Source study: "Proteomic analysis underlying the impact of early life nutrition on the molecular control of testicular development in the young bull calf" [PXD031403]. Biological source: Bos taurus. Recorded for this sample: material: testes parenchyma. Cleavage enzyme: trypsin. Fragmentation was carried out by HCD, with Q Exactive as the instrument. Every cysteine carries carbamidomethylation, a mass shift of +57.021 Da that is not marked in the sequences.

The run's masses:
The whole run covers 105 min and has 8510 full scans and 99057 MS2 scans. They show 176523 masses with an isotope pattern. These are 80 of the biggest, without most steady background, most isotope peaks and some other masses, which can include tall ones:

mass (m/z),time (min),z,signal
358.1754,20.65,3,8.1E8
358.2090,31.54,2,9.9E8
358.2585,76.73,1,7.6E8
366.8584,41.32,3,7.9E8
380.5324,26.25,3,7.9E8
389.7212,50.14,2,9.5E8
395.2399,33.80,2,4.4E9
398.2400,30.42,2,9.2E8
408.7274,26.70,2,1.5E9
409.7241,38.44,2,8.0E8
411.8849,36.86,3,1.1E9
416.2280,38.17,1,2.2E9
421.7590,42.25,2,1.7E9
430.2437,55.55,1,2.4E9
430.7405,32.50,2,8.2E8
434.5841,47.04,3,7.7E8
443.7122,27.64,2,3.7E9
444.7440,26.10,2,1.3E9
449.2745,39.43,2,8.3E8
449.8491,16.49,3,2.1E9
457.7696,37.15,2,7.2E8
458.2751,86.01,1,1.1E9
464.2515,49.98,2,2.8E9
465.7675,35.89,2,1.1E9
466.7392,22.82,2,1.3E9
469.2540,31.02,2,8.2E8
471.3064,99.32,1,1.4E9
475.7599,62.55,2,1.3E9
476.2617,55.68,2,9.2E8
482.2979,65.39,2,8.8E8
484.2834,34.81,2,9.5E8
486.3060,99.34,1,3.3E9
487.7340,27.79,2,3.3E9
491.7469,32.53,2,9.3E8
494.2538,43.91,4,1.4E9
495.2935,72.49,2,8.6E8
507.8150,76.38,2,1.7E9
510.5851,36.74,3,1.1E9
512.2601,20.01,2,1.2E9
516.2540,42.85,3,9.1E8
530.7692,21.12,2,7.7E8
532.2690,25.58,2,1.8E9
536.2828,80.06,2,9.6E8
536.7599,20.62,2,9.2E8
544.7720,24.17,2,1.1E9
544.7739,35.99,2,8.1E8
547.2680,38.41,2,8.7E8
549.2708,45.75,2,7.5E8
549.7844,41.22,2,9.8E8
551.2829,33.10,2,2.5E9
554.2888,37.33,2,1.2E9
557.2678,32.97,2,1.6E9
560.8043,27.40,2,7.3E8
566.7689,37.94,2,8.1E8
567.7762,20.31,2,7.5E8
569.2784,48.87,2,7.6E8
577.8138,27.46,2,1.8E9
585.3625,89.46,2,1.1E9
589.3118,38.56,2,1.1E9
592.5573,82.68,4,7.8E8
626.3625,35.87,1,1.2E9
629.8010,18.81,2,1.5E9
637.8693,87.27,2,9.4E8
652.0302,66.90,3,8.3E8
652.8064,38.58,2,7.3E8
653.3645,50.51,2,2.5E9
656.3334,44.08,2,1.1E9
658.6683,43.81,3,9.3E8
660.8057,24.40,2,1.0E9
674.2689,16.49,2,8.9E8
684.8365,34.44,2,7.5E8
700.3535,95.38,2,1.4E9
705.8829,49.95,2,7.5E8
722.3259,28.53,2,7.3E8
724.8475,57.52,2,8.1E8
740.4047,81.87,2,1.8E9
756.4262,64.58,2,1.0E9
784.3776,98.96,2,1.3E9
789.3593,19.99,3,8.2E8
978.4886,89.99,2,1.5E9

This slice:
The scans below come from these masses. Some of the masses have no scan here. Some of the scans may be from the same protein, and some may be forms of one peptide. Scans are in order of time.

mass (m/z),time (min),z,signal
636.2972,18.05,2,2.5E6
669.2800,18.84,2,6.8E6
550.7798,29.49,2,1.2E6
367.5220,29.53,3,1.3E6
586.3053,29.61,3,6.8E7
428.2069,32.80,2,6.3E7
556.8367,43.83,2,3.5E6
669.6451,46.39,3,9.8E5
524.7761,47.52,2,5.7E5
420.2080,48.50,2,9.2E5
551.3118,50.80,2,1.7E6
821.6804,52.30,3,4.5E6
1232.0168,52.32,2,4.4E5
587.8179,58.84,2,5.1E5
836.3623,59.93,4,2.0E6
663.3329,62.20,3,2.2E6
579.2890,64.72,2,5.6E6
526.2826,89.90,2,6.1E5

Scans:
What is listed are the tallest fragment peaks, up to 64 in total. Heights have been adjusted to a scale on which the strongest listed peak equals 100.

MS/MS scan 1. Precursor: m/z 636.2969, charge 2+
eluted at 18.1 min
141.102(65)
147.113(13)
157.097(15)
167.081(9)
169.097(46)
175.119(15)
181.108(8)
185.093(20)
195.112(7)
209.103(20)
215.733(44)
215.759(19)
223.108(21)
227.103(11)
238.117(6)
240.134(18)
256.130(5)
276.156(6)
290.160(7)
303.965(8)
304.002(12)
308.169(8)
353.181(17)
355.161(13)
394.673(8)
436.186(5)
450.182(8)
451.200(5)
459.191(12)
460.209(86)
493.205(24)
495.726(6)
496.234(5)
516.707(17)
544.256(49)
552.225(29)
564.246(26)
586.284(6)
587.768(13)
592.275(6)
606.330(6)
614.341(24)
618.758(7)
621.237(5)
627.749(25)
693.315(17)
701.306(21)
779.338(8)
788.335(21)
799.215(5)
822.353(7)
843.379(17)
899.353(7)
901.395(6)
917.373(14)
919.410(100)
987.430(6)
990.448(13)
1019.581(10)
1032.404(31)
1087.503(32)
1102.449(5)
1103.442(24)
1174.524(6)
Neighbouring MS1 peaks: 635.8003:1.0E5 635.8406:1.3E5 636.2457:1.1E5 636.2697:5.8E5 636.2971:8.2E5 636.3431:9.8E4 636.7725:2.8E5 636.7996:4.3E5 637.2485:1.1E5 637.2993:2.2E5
Peaks accounted for: y9 919.410 | y9++ 460.209 | y11++ 544.256 | y11 1087.503 | b2 185.093 | y7 693.315 | b4 353.181 | y1 175.119 | a2 157.097 | y12++ 587.768 | y10 990.448 | b2-H2O 167.081 | y8 822.353 | y10++ 495.726 | y12 1174.524 | y6 592.275 | int SPA-H2O 238.117 | y9-H2O 901.395 | int SPA 256.130 | y9-H2O++ 451.200
Possible identities:
- PSPAPETSSAGDR, 0.99
From: Pleckstrin homology domain-containing family O member 2 (PLEKHO2, Q32LQ1)

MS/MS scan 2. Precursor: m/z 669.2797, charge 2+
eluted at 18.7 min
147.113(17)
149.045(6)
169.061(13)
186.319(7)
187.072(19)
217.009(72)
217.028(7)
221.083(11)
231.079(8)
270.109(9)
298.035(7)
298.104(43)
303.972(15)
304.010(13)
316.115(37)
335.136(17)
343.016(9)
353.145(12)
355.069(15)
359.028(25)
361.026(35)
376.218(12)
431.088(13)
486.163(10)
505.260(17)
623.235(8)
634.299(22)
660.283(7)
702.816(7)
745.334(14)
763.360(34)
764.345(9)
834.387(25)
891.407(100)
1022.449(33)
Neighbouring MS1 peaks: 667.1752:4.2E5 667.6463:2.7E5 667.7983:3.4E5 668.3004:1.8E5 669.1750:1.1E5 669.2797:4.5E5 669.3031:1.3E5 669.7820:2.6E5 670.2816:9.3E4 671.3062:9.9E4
Peaks accounted for: y8 891.407 | b3-H2O 298.104 | b3 316.115 | y9 1022.449 | y7 834.387 | y5 634.299 | b2 187.072 | y1 147.113 | y4 505.260 | y6-H2O 745.334 | b2-H2O 169.061 | y3 376.218 | b5-H2O 486.163 | precursor-H2O++ 660.283
Possible identities:
- EGEMGAEEETQK, 0.99
From: Bucentaur-2 (BCNT2, A0AAF7AHM4)

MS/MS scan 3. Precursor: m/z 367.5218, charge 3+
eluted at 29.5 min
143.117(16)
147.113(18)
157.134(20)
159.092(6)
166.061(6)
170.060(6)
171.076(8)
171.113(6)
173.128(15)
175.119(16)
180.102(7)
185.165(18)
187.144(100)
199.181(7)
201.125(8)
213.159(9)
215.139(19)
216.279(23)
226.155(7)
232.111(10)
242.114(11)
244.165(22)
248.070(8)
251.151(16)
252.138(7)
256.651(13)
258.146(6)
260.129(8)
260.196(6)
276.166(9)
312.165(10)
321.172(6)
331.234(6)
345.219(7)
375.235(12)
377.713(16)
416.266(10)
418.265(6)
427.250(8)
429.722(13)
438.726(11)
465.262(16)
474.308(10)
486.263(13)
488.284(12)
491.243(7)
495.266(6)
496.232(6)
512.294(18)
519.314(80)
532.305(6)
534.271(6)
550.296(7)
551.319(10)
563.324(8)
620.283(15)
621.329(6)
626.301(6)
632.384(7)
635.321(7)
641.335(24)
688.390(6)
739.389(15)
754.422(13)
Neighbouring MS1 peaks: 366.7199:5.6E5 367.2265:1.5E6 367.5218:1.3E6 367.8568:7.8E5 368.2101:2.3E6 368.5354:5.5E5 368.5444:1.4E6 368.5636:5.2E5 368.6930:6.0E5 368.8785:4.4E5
Peaks accounted for: y5 641.335 | y4 512.294 | y6++ 377.713 | y1 175.119 | y6 754.422 | y4++ 256.651 | y3 375.235 | y5-H2O++ 312.165 | y2 276.166 | b2 248.070 | y7++ 427.250 | y5++ 321.172 | y4-NH3 495.266
Possible identities:
- SCVLEHVTR, 0.99
From: Pleckstrin homology domain-containing family O member 2 (PLEKHO2, Q32LQ1)

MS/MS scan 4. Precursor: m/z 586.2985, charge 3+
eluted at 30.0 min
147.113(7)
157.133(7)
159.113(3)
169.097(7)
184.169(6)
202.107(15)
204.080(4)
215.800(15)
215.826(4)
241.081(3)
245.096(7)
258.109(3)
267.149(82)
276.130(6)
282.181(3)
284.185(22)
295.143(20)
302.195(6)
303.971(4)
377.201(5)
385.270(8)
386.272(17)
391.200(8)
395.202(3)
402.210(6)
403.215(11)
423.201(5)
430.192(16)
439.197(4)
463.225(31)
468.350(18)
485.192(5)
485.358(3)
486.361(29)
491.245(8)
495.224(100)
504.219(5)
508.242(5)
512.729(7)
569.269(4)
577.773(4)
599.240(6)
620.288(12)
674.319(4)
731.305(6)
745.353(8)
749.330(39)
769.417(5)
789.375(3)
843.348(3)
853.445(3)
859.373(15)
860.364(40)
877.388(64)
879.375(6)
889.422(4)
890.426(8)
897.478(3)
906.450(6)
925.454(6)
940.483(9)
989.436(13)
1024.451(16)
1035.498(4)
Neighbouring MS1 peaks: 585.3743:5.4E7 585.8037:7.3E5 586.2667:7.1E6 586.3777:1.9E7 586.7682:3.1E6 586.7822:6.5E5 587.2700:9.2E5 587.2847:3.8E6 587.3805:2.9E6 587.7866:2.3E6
Peaks accounted for: y7 877.388 | y7-NH3 860.364 | y6 749.330 | y7-H2O++ 430.192 | y8 1024.451 | y7-H2O 859.373 | y5 620.288 | y4 491.245 | y1 147.113 | y8++ 512.729 | y3 377.201 | y8-NH3++ 504.219 | int FFQ 423.201 | y7++ 439.197
Possible identities:
- KIN(deam)TKFFQEENTEK, 0.85
- KINTKFFQEENTEK with an M+1 precursor, 0.05
From: 26S proteasome non-ATPase regulatory subunit 12 (PSMD12, Q2KJ25)

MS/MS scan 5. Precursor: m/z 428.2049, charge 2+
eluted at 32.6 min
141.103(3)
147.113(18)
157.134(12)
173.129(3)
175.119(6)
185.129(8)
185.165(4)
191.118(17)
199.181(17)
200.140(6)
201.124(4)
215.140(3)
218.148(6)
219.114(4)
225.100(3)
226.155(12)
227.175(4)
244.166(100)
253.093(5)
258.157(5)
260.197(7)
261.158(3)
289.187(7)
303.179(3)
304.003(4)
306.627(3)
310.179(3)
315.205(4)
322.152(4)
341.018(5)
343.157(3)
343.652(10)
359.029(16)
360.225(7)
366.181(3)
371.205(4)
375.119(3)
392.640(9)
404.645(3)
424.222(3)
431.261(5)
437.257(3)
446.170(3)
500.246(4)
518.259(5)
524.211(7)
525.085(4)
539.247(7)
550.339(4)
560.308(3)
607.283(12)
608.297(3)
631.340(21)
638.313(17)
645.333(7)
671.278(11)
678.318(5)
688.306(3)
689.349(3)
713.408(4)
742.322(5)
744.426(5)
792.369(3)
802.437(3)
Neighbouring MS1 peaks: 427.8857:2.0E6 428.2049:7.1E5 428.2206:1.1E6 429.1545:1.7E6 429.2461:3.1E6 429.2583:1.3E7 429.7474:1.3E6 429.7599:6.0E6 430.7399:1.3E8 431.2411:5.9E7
Peaks accounted for: a2 157.134 | y5-CH4SO 607.283 | y5 671.278 | b2 185.129 | y4 524.211 | y1 175.119 | y6-CH4SO 678.318 | y2-CH4SO 258.157 | y6 742.322 | y2 322.152
Possible identities:
- LAFSDM(ox)R, 0.90
From: Integrin alpha-L (ITGAL, P61625)
Likely interfering peptide: NLDHIEEAAAAK/3 at m/z 427.89, with y1 147.113 | y2 218.148 | y3 289.187 | y4 360.225 | y5 431.261 | y7 689.349

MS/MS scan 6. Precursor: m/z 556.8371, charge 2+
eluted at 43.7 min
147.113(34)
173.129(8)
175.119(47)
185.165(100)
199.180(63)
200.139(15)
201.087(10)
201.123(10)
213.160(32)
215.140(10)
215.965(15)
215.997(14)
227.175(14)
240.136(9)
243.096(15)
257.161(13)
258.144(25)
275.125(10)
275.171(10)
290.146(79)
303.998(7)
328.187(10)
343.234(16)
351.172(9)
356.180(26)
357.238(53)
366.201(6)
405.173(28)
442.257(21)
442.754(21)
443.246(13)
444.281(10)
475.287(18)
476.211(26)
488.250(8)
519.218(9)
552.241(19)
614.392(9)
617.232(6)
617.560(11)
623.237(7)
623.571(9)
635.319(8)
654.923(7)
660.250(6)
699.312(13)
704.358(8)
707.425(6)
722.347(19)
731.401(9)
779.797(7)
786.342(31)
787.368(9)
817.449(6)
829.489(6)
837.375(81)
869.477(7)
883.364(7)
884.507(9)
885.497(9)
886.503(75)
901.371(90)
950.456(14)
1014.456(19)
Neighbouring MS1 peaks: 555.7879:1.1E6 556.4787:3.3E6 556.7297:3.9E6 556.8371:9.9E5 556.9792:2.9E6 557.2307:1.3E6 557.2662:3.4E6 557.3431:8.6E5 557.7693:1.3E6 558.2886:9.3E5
Peaks accounted for: y9 886.503 | a2 199.180 | y1 147.113 | y3 343.234 | b2 227.175 | y4 444.281 | y6 614.392 | y9-NH3 869.477 | y8 829.489
Possible identities:
- LIGNTAVTPVK, 0.99
From: Integrin alpha-L (ITGAL, P61625)
Likely interfering peptide: VLDSFSNGM(ox)K/2 at m/z 557.26, with b2 213.160 | b3 328.187 | y3 351.172 | y5 552.241 | y6 699.312 | y7 786.342 | y8 901.371 | y9 1014.456

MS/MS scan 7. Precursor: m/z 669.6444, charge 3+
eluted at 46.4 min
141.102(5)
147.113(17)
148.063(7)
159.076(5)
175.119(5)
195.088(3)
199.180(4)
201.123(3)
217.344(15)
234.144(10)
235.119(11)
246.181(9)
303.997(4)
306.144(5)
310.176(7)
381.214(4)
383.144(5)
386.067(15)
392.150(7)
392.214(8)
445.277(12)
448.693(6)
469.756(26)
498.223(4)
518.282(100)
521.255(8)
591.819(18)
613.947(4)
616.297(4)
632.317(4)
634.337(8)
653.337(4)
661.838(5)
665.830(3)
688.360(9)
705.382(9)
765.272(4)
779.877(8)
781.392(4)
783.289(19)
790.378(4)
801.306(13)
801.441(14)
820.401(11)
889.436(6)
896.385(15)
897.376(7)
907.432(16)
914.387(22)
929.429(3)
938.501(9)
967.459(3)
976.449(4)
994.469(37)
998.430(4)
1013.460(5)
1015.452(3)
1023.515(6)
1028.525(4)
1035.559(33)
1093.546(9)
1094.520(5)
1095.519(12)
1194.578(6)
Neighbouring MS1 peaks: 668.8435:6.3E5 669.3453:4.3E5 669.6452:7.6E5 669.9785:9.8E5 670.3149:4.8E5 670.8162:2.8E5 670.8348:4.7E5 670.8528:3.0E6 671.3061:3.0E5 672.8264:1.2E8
Peaks accounted for: y10 994.469 | b9 914.387 | b8-H2O 783.289 | y1 147.113 | y9 907.432 | b9-H2O 896.385 | b8 801.306 | y8 820.401 | y2 234.144 | y11 1093.546 | y7-NH3 688.360 | y7 705.382 | y4 392.214 | y6 634.337 | y5 521.255 | b8-H2O++ 392.150 | y9-H2O 889.436 | b9-H2O++ 448.693 | b10 1013.460 | b10-H2O++ 498.223 | y10-H2O 976.449 | b2 195.088
Possible identities:
- GHSSEDTSLVSSDALESASK, 0.99
From: HBS1-like protein (HBS1L, Q2KHZ2)

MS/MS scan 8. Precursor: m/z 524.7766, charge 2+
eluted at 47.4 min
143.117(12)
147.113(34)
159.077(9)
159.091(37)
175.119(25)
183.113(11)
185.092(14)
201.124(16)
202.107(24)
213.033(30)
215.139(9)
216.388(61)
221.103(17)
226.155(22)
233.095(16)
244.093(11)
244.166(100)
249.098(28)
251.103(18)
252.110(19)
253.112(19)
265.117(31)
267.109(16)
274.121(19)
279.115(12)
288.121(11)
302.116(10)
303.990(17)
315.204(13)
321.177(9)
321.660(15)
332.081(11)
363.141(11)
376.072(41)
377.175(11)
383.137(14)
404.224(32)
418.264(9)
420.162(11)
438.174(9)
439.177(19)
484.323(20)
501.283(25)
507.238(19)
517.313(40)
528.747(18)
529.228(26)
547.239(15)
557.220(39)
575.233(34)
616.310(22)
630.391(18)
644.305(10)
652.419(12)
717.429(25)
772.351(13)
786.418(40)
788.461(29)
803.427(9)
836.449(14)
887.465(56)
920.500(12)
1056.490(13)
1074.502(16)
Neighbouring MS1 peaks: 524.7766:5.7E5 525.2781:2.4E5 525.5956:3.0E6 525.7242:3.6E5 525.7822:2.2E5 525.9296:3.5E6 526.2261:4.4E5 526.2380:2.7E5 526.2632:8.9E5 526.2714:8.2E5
Peaks accounted for: y4 517.313 | y3 404.224 | y7 788.461 | y6 717.429 | y1 175.119 | y5 630.391 | a2 233.095
Possible identities:
- EMASLITQR, 0.90
From: Pre-rRNA-processing protein TSR2 homolog (TSR2, Q3T090)
Likely interfering peptide: EHNGHITGIDWAPK/3 at m/z 525.60, with y1 147.113 | y2 244.166 | b2 267.109 | y3 315.204 | b4 438.174 | y4 501.283 | b5 575.233 | y5 616.310 | y7 786.418 | y8 887.465 | b10 1074.502

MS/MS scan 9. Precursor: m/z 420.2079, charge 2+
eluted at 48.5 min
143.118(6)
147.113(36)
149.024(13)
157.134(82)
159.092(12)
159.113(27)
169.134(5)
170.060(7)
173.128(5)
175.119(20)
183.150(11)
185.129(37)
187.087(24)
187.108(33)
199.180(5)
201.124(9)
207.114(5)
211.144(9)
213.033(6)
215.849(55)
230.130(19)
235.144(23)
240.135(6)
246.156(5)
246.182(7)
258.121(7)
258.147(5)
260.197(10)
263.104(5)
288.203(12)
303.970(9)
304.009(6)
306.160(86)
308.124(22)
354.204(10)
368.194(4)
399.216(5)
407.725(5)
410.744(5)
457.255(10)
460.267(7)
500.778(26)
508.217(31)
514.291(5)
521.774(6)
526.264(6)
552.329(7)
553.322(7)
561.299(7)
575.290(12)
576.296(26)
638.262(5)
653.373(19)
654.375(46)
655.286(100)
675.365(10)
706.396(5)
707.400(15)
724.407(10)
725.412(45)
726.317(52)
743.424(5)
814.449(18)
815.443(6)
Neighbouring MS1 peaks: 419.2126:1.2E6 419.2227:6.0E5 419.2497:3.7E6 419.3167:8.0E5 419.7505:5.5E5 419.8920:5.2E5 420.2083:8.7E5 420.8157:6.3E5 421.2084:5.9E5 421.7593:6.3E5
Compared with scan 5, this peptide measures about 15.99 Da lighter. Shared peaks include scan 5's b2 and y1. Moved by the same mass: scan 5's y2 to 306.160, y4 to 508.217, y5 to 655.286, y6 to 726.317.
Peaks accounted for: y5 655.286 | y2 306.160 | a2 157.134 | y6 726.317 | b2 185.129 | y4 508.217 | y1 175.119 | y5-NH3 638.262
Possible identities:
- LAFSDMR, 0.98
From: Integrin alpha-L (ITGAL, P61625)

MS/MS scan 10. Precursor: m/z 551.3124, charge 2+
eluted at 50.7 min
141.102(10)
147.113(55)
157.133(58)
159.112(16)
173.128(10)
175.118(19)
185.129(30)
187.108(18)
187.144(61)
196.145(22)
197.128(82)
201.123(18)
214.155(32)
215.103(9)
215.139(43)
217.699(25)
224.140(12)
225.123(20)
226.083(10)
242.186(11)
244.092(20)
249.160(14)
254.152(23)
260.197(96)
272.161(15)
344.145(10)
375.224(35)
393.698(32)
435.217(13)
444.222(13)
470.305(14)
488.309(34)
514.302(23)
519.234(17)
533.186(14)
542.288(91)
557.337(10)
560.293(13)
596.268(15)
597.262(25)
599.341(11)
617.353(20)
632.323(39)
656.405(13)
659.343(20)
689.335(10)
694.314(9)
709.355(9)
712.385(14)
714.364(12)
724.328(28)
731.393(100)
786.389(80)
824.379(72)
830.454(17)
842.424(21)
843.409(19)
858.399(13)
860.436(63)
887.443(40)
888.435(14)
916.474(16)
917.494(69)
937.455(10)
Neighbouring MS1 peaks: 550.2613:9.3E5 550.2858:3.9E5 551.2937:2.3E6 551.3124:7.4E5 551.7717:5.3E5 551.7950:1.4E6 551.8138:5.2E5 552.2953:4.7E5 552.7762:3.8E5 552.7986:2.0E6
Peaks accounted for: y6 731.393 | y8 917.494 | a2 157.133 | y1 147.113 | y5 632.323 | b2 185.129 | b3-H2O 254.152 | y7 830.454 | y4 519.234 | b3 272.161 | b5 470.305 | y6-NH3 714.364
Possible identities:
- ALSVVLEQDK, 0.99
From: HBS1-like protein (HBS1L, Q2KHZ2)

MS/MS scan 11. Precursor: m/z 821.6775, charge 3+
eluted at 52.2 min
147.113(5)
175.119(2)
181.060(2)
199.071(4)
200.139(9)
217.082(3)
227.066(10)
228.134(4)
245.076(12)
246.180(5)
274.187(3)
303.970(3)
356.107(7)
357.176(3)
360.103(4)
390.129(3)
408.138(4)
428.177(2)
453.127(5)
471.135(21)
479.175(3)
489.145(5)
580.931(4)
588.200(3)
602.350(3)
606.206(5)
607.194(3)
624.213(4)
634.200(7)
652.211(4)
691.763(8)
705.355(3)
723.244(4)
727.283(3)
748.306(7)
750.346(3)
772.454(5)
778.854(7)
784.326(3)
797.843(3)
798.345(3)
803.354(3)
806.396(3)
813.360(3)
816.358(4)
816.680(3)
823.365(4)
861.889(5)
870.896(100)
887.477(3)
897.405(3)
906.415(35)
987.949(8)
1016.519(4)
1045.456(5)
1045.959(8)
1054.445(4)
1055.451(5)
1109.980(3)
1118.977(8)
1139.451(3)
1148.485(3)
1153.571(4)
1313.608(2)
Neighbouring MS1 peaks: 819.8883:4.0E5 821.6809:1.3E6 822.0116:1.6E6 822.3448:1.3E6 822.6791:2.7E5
Peaks accounted for: y16++ 870.896 | y17++ 906.415 | b4-H2O 471.135 | b2 245.076 | b2-H2O 227.066 | y18++ 987.949 | y19++ M+1 1045.959 | y14++ 778.854 | b5-H2O 634.200 | b3-H2O 356.107 | y16-H2O++ 861.889 | y19++ 1045.456 | b4 489.145 | y1 147.113 | y7 772.454 | y2 246.180 | int DED 360.103 | b6 723.244 | b5 652.211 | y10 1153.571 | a5 624.213 | int EDY 408.138 | y9 1016.519 | int NEL 357.176 | int EDYA 479.175 | y15-H2O++ 813.360 | y20++ 1109.980 | y5 602.350 | int EDY-H2O 390.129 | y8 887.477 | a2 217.082 | y17-H2O++ 897.405 | y13++ 750.346 | y11 1313.608 | int PSGGE 428.177
Possible identities:
- EDEDYAPSGGECHEDAVNELVK, 0.99
From: Bucentaur-2 (BCNT2, A0AAF7AHM4)

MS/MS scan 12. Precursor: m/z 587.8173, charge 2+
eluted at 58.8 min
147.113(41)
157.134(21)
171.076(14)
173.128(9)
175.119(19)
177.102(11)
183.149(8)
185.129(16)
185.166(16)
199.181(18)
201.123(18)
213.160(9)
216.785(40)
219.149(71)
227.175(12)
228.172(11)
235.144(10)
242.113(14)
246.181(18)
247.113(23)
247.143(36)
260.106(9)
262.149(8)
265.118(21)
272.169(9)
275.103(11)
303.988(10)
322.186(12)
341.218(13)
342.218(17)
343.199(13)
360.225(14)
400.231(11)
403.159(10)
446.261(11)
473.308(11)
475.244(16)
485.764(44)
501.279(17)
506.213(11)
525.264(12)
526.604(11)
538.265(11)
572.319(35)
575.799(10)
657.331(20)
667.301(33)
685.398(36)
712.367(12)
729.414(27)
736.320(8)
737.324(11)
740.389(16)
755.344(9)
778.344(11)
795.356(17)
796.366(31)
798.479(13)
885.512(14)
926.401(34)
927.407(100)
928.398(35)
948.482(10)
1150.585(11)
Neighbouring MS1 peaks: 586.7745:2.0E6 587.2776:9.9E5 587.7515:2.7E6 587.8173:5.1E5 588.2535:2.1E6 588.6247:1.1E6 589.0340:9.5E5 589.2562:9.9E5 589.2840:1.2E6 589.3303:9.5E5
Peaks accounted for: y7 685.398 | y6 572.319 | y1 175.119 | y5 501.279 | y9 885.512 | y7++ 343.199 | y8 798.479 | y4 400.231 | y2 272.169
Possible identities:
- GTMSLLATGAPR, 0.90
From: Integrin alpha-L (ITGAL, P61625)
Likely interfering peptide: FVMQEEFSR/2 at m/z 586.77, with b2 247.143 | y2 262.149 | y4 538.265 | y5 667.301 | y6 795.356 | y7 926.401

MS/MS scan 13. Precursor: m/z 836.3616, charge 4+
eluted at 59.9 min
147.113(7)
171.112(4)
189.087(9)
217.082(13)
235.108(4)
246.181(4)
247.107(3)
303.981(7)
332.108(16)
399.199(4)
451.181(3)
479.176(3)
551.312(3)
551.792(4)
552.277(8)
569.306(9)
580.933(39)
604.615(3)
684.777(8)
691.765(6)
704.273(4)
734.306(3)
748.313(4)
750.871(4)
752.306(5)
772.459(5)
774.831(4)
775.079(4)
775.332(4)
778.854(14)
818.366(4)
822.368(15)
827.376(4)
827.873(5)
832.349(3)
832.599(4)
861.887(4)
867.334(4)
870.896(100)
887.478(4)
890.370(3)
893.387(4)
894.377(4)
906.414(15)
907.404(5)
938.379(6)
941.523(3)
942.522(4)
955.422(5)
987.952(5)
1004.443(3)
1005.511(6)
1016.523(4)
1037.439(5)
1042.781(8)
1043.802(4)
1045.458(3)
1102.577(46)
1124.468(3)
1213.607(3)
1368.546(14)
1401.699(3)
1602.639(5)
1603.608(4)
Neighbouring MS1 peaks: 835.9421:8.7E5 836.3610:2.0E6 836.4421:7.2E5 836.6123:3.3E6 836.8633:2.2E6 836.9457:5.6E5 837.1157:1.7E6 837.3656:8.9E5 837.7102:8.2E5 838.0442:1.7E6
Compared with scan 11, this peptide measures about 879.41 Da heavier. The peaks in common include that scan's y7, y8, y9, y14++, y16++, y17++, y18++ and y19++. Moved by the same mass: scan 11's b2 to 1124.468 (b10 here), b4 to 1368.546 (b12 here), b6 to 1602.639 (b14 here).
Peaks accounted for: y16++ 870.896 | y16+++ 580.933 | b3 332.108 | y17++ 906.414 | y15++ 822.368 | b12 1368.546 | y14++ 778.854 | b2 217.082 | a2 189.087 | b12++ 684.777 | y28+++ 1042.781 | y1 147.113 | y26+++ 955.422 | y18++ 987.952 | y7 772.459 | b14 1602.639 | b7 752.306 | y16-H2O++ 861.887 | y2 246.181 | y8 887.478 | y9 1016.523 | int FS 235.108 | y24+++ 893.387 | int AV 171.112 | b10 1124.468 | y27+++ 1004.443 | a4 451.181 | b4 479.176 | y17+++ 604.615 | y19++ 1045.458
Possible identities:
- SEDFSVSKEDEDYAPSGGECHEDAVNELVK, 0.99
From: Bucentaur-2 (BCNT2, A0AAF7AHM4)

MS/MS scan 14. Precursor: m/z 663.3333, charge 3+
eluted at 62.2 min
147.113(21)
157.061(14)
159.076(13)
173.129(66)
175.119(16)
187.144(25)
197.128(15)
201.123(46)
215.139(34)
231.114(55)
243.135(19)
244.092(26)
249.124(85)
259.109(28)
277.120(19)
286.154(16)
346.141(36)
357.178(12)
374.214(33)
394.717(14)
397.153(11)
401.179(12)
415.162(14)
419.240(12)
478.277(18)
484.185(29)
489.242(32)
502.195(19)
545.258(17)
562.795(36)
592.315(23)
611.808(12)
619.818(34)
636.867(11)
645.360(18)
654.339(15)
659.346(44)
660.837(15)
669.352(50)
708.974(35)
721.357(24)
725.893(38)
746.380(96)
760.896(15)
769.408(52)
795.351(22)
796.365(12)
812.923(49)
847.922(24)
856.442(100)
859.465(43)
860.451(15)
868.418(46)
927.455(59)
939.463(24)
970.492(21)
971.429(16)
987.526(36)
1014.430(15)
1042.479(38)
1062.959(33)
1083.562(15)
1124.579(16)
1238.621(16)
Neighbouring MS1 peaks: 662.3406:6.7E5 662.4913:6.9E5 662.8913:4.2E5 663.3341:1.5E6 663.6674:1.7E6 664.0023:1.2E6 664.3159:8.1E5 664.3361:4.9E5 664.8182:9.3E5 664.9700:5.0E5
Peaks accounted for: y16++ 856.442 | y7 746.380 | a2 249.124 | int SL-CO 173.129 | y14++ 769.408 | y12++ 669.352 | y15++ 812.923 | int SL 201.123 | y6 659.346 | y8 859.465 | y13++ 725.893 | y9 987.526 | b3-H2O 346.141 | y10++ 562.795 | y11++ 619.818 | y3 374.214 | y4 489.242 | b2-H2O 259.109 | int DQ 244.092 | y16-NH3++ 847.922 | y9-NH3 970.492 | b2 277.120 | y11 1238.621 | y1 175.119 | y10 1124.579 | y12-NH3++ 660.837 | y14-NH3++ 760.896 | int IDQ 357.178
Possible identities:
- EFSSSLVNHQLSGIDQAR, 0.99
From: a variant or close relative of HBS1-like protein (HBS1L, Q2KHZ2)

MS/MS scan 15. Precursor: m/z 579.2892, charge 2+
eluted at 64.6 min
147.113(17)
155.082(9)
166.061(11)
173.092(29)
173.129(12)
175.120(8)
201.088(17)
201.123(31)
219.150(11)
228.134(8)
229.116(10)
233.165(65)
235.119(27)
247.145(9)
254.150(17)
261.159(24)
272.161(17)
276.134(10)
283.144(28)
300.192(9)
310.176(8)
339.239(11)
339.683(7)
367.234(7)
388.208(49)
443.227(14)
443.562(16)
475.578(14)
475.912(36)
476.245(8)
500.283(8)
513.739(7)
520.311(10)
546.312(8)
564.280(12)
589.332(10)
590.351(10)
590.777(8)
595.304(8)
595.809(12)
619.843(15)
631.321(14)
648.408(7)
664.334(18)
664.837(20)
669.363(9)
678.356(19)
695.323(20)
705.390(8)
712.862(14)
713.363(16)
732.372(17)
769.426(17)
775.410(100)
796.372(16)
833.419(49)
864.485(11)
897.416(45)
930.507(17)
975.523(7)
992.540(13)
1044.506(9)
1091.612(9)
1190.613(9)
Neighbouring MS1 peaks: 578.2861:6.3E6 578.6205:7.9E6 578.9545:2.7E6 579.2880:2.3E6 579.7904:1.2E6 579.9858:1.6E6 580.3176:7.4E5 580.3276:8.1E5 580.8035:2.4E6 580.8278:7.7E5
Peaks accounted for: a2 233.165 | y7-CH4SO 833.419 | y7 897.416 | b2 261.159 | y5 695.323 | y6-CH4SO 732.372 | y6 796.372 | y5-CH4SO 631.321 | y4 564.280 | y1 175.120 | y4-CH4SO 500.283 | y8-H2O++ 513.739
Possible identities:
- LFTTMELM(ox)R, 0.95
From: 26S proteasome non-ATPase regulatory subunit 12 (PSMD12, Q2KJ25)

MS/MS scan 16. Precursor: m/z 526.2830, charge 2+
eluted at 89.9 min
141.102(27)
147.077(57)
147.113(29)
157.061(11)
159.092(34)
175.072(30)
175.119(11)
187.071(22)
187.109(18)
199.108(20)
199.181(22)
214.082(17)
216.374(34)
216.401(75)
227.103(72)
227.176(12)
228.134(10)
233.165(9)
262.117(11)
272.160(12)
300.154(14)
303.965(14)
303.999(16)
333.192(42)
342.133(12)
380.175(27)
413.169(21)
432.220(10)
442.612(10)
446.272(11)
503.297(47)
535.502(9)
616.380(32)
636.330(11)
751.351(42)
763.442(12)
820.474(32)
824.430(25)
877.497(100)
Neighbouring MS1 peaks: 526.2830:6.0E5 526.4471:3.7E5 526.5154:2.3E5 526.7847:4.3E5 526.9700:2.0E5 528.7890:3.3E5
Peaks accounted for: y8 877.497 | a2 147.077 | y4 503.297 | y2 333.192 | W immonium 159.092 | y5 616.380 | y7 820.474 | b2 175.072 | y1 147.113 | b3-H2O 214.082 | y6 763.442 | b2-H2O 157.061 | y3 446.272 | int GGF 262.117
Possible identities:
- SSGGFLGLWK, 0.99
From: Pleckstrin homology domain-containing family O member 2 (PLEKHO2, Q32LQ1)

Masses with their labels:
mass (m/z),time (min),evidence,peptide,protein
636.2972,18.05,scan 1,PSPAPETSSAGDR,PLEKHO2
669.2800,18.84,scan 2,EGEMGAEEETQK,BCNT2
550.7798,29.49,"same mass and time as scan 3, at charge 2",SCVLEHVTR,PLEKHO2
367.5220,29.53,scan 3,SCVLEHVTR,PLEKHO2
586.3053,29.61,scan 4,KIN(deam)TKFFQEENTEK,PSMD12
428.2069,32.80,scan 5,LAFSDM(ox)R,ITGAL
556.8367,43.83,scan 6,LIGNTAVTPVK,ITGAL
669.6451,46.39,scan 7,GHSSEDTSLVSSDALESASK,HBS1L
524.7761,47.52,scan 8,EMASLITQR,TSR2
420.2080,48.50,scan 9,LAFSDMR,ITGAL
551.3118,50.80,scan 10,ALSVVLEQDK,HBS1L
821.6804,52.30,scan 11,EDEDYAPSGGECHEDAVNELVK,BCNT2
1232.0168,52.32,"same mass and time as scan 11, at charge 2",EDEDYAPSGGECHEDAVNELVK,BCNT2
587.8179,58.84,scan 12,GTMSLLATGAPR,ITGAL
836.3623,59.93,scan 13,SEDFSVSKEDEDYAPSGGECHEDAVNELVK,BCNT2
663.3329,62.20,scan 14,EFSSSLVNHQLSGIDQAR,a variant or close relative of HBS1L
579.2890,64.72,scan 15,LFTTMELM(ox)R,PSMD12
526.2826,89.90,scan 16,SSGGFLGLWK,PLEKHO2

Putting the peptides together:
- Scans 1, 3 and 16: 3 peptides of Pleckstrin homology domain-containing family O member 2 (PLEKHO2, Q32LQ1). These scans cover residues 28-37, 134-142 and 209-221 of its 499 residues.
- Scans 2, 11 and 13: 3 peptides of Bucentaur-2 (BCNT2, A0AAF7AHM4). These scans cover residues 6-47 of its 680 residues.
- Scans 4 and 15: 2 peptides of 26S proteasome non-ATPase regulatory subunit 12 (PSMD12, Q2KJ25). These scans cover residues 208-221 and 308-316 of its 456 residues.
- Scans 5, 6, 9 and 12: 3 peptides of Integrin alpha-L (ITGAL, P61625). These scans cover residues 412-423, 692-702 and 780-786 of its 1165 residues.
- Scans 7, 10 and 14: 3 peptides of HBS1-like protein (HBS1L, Q2KHZ2) or of its close relatives.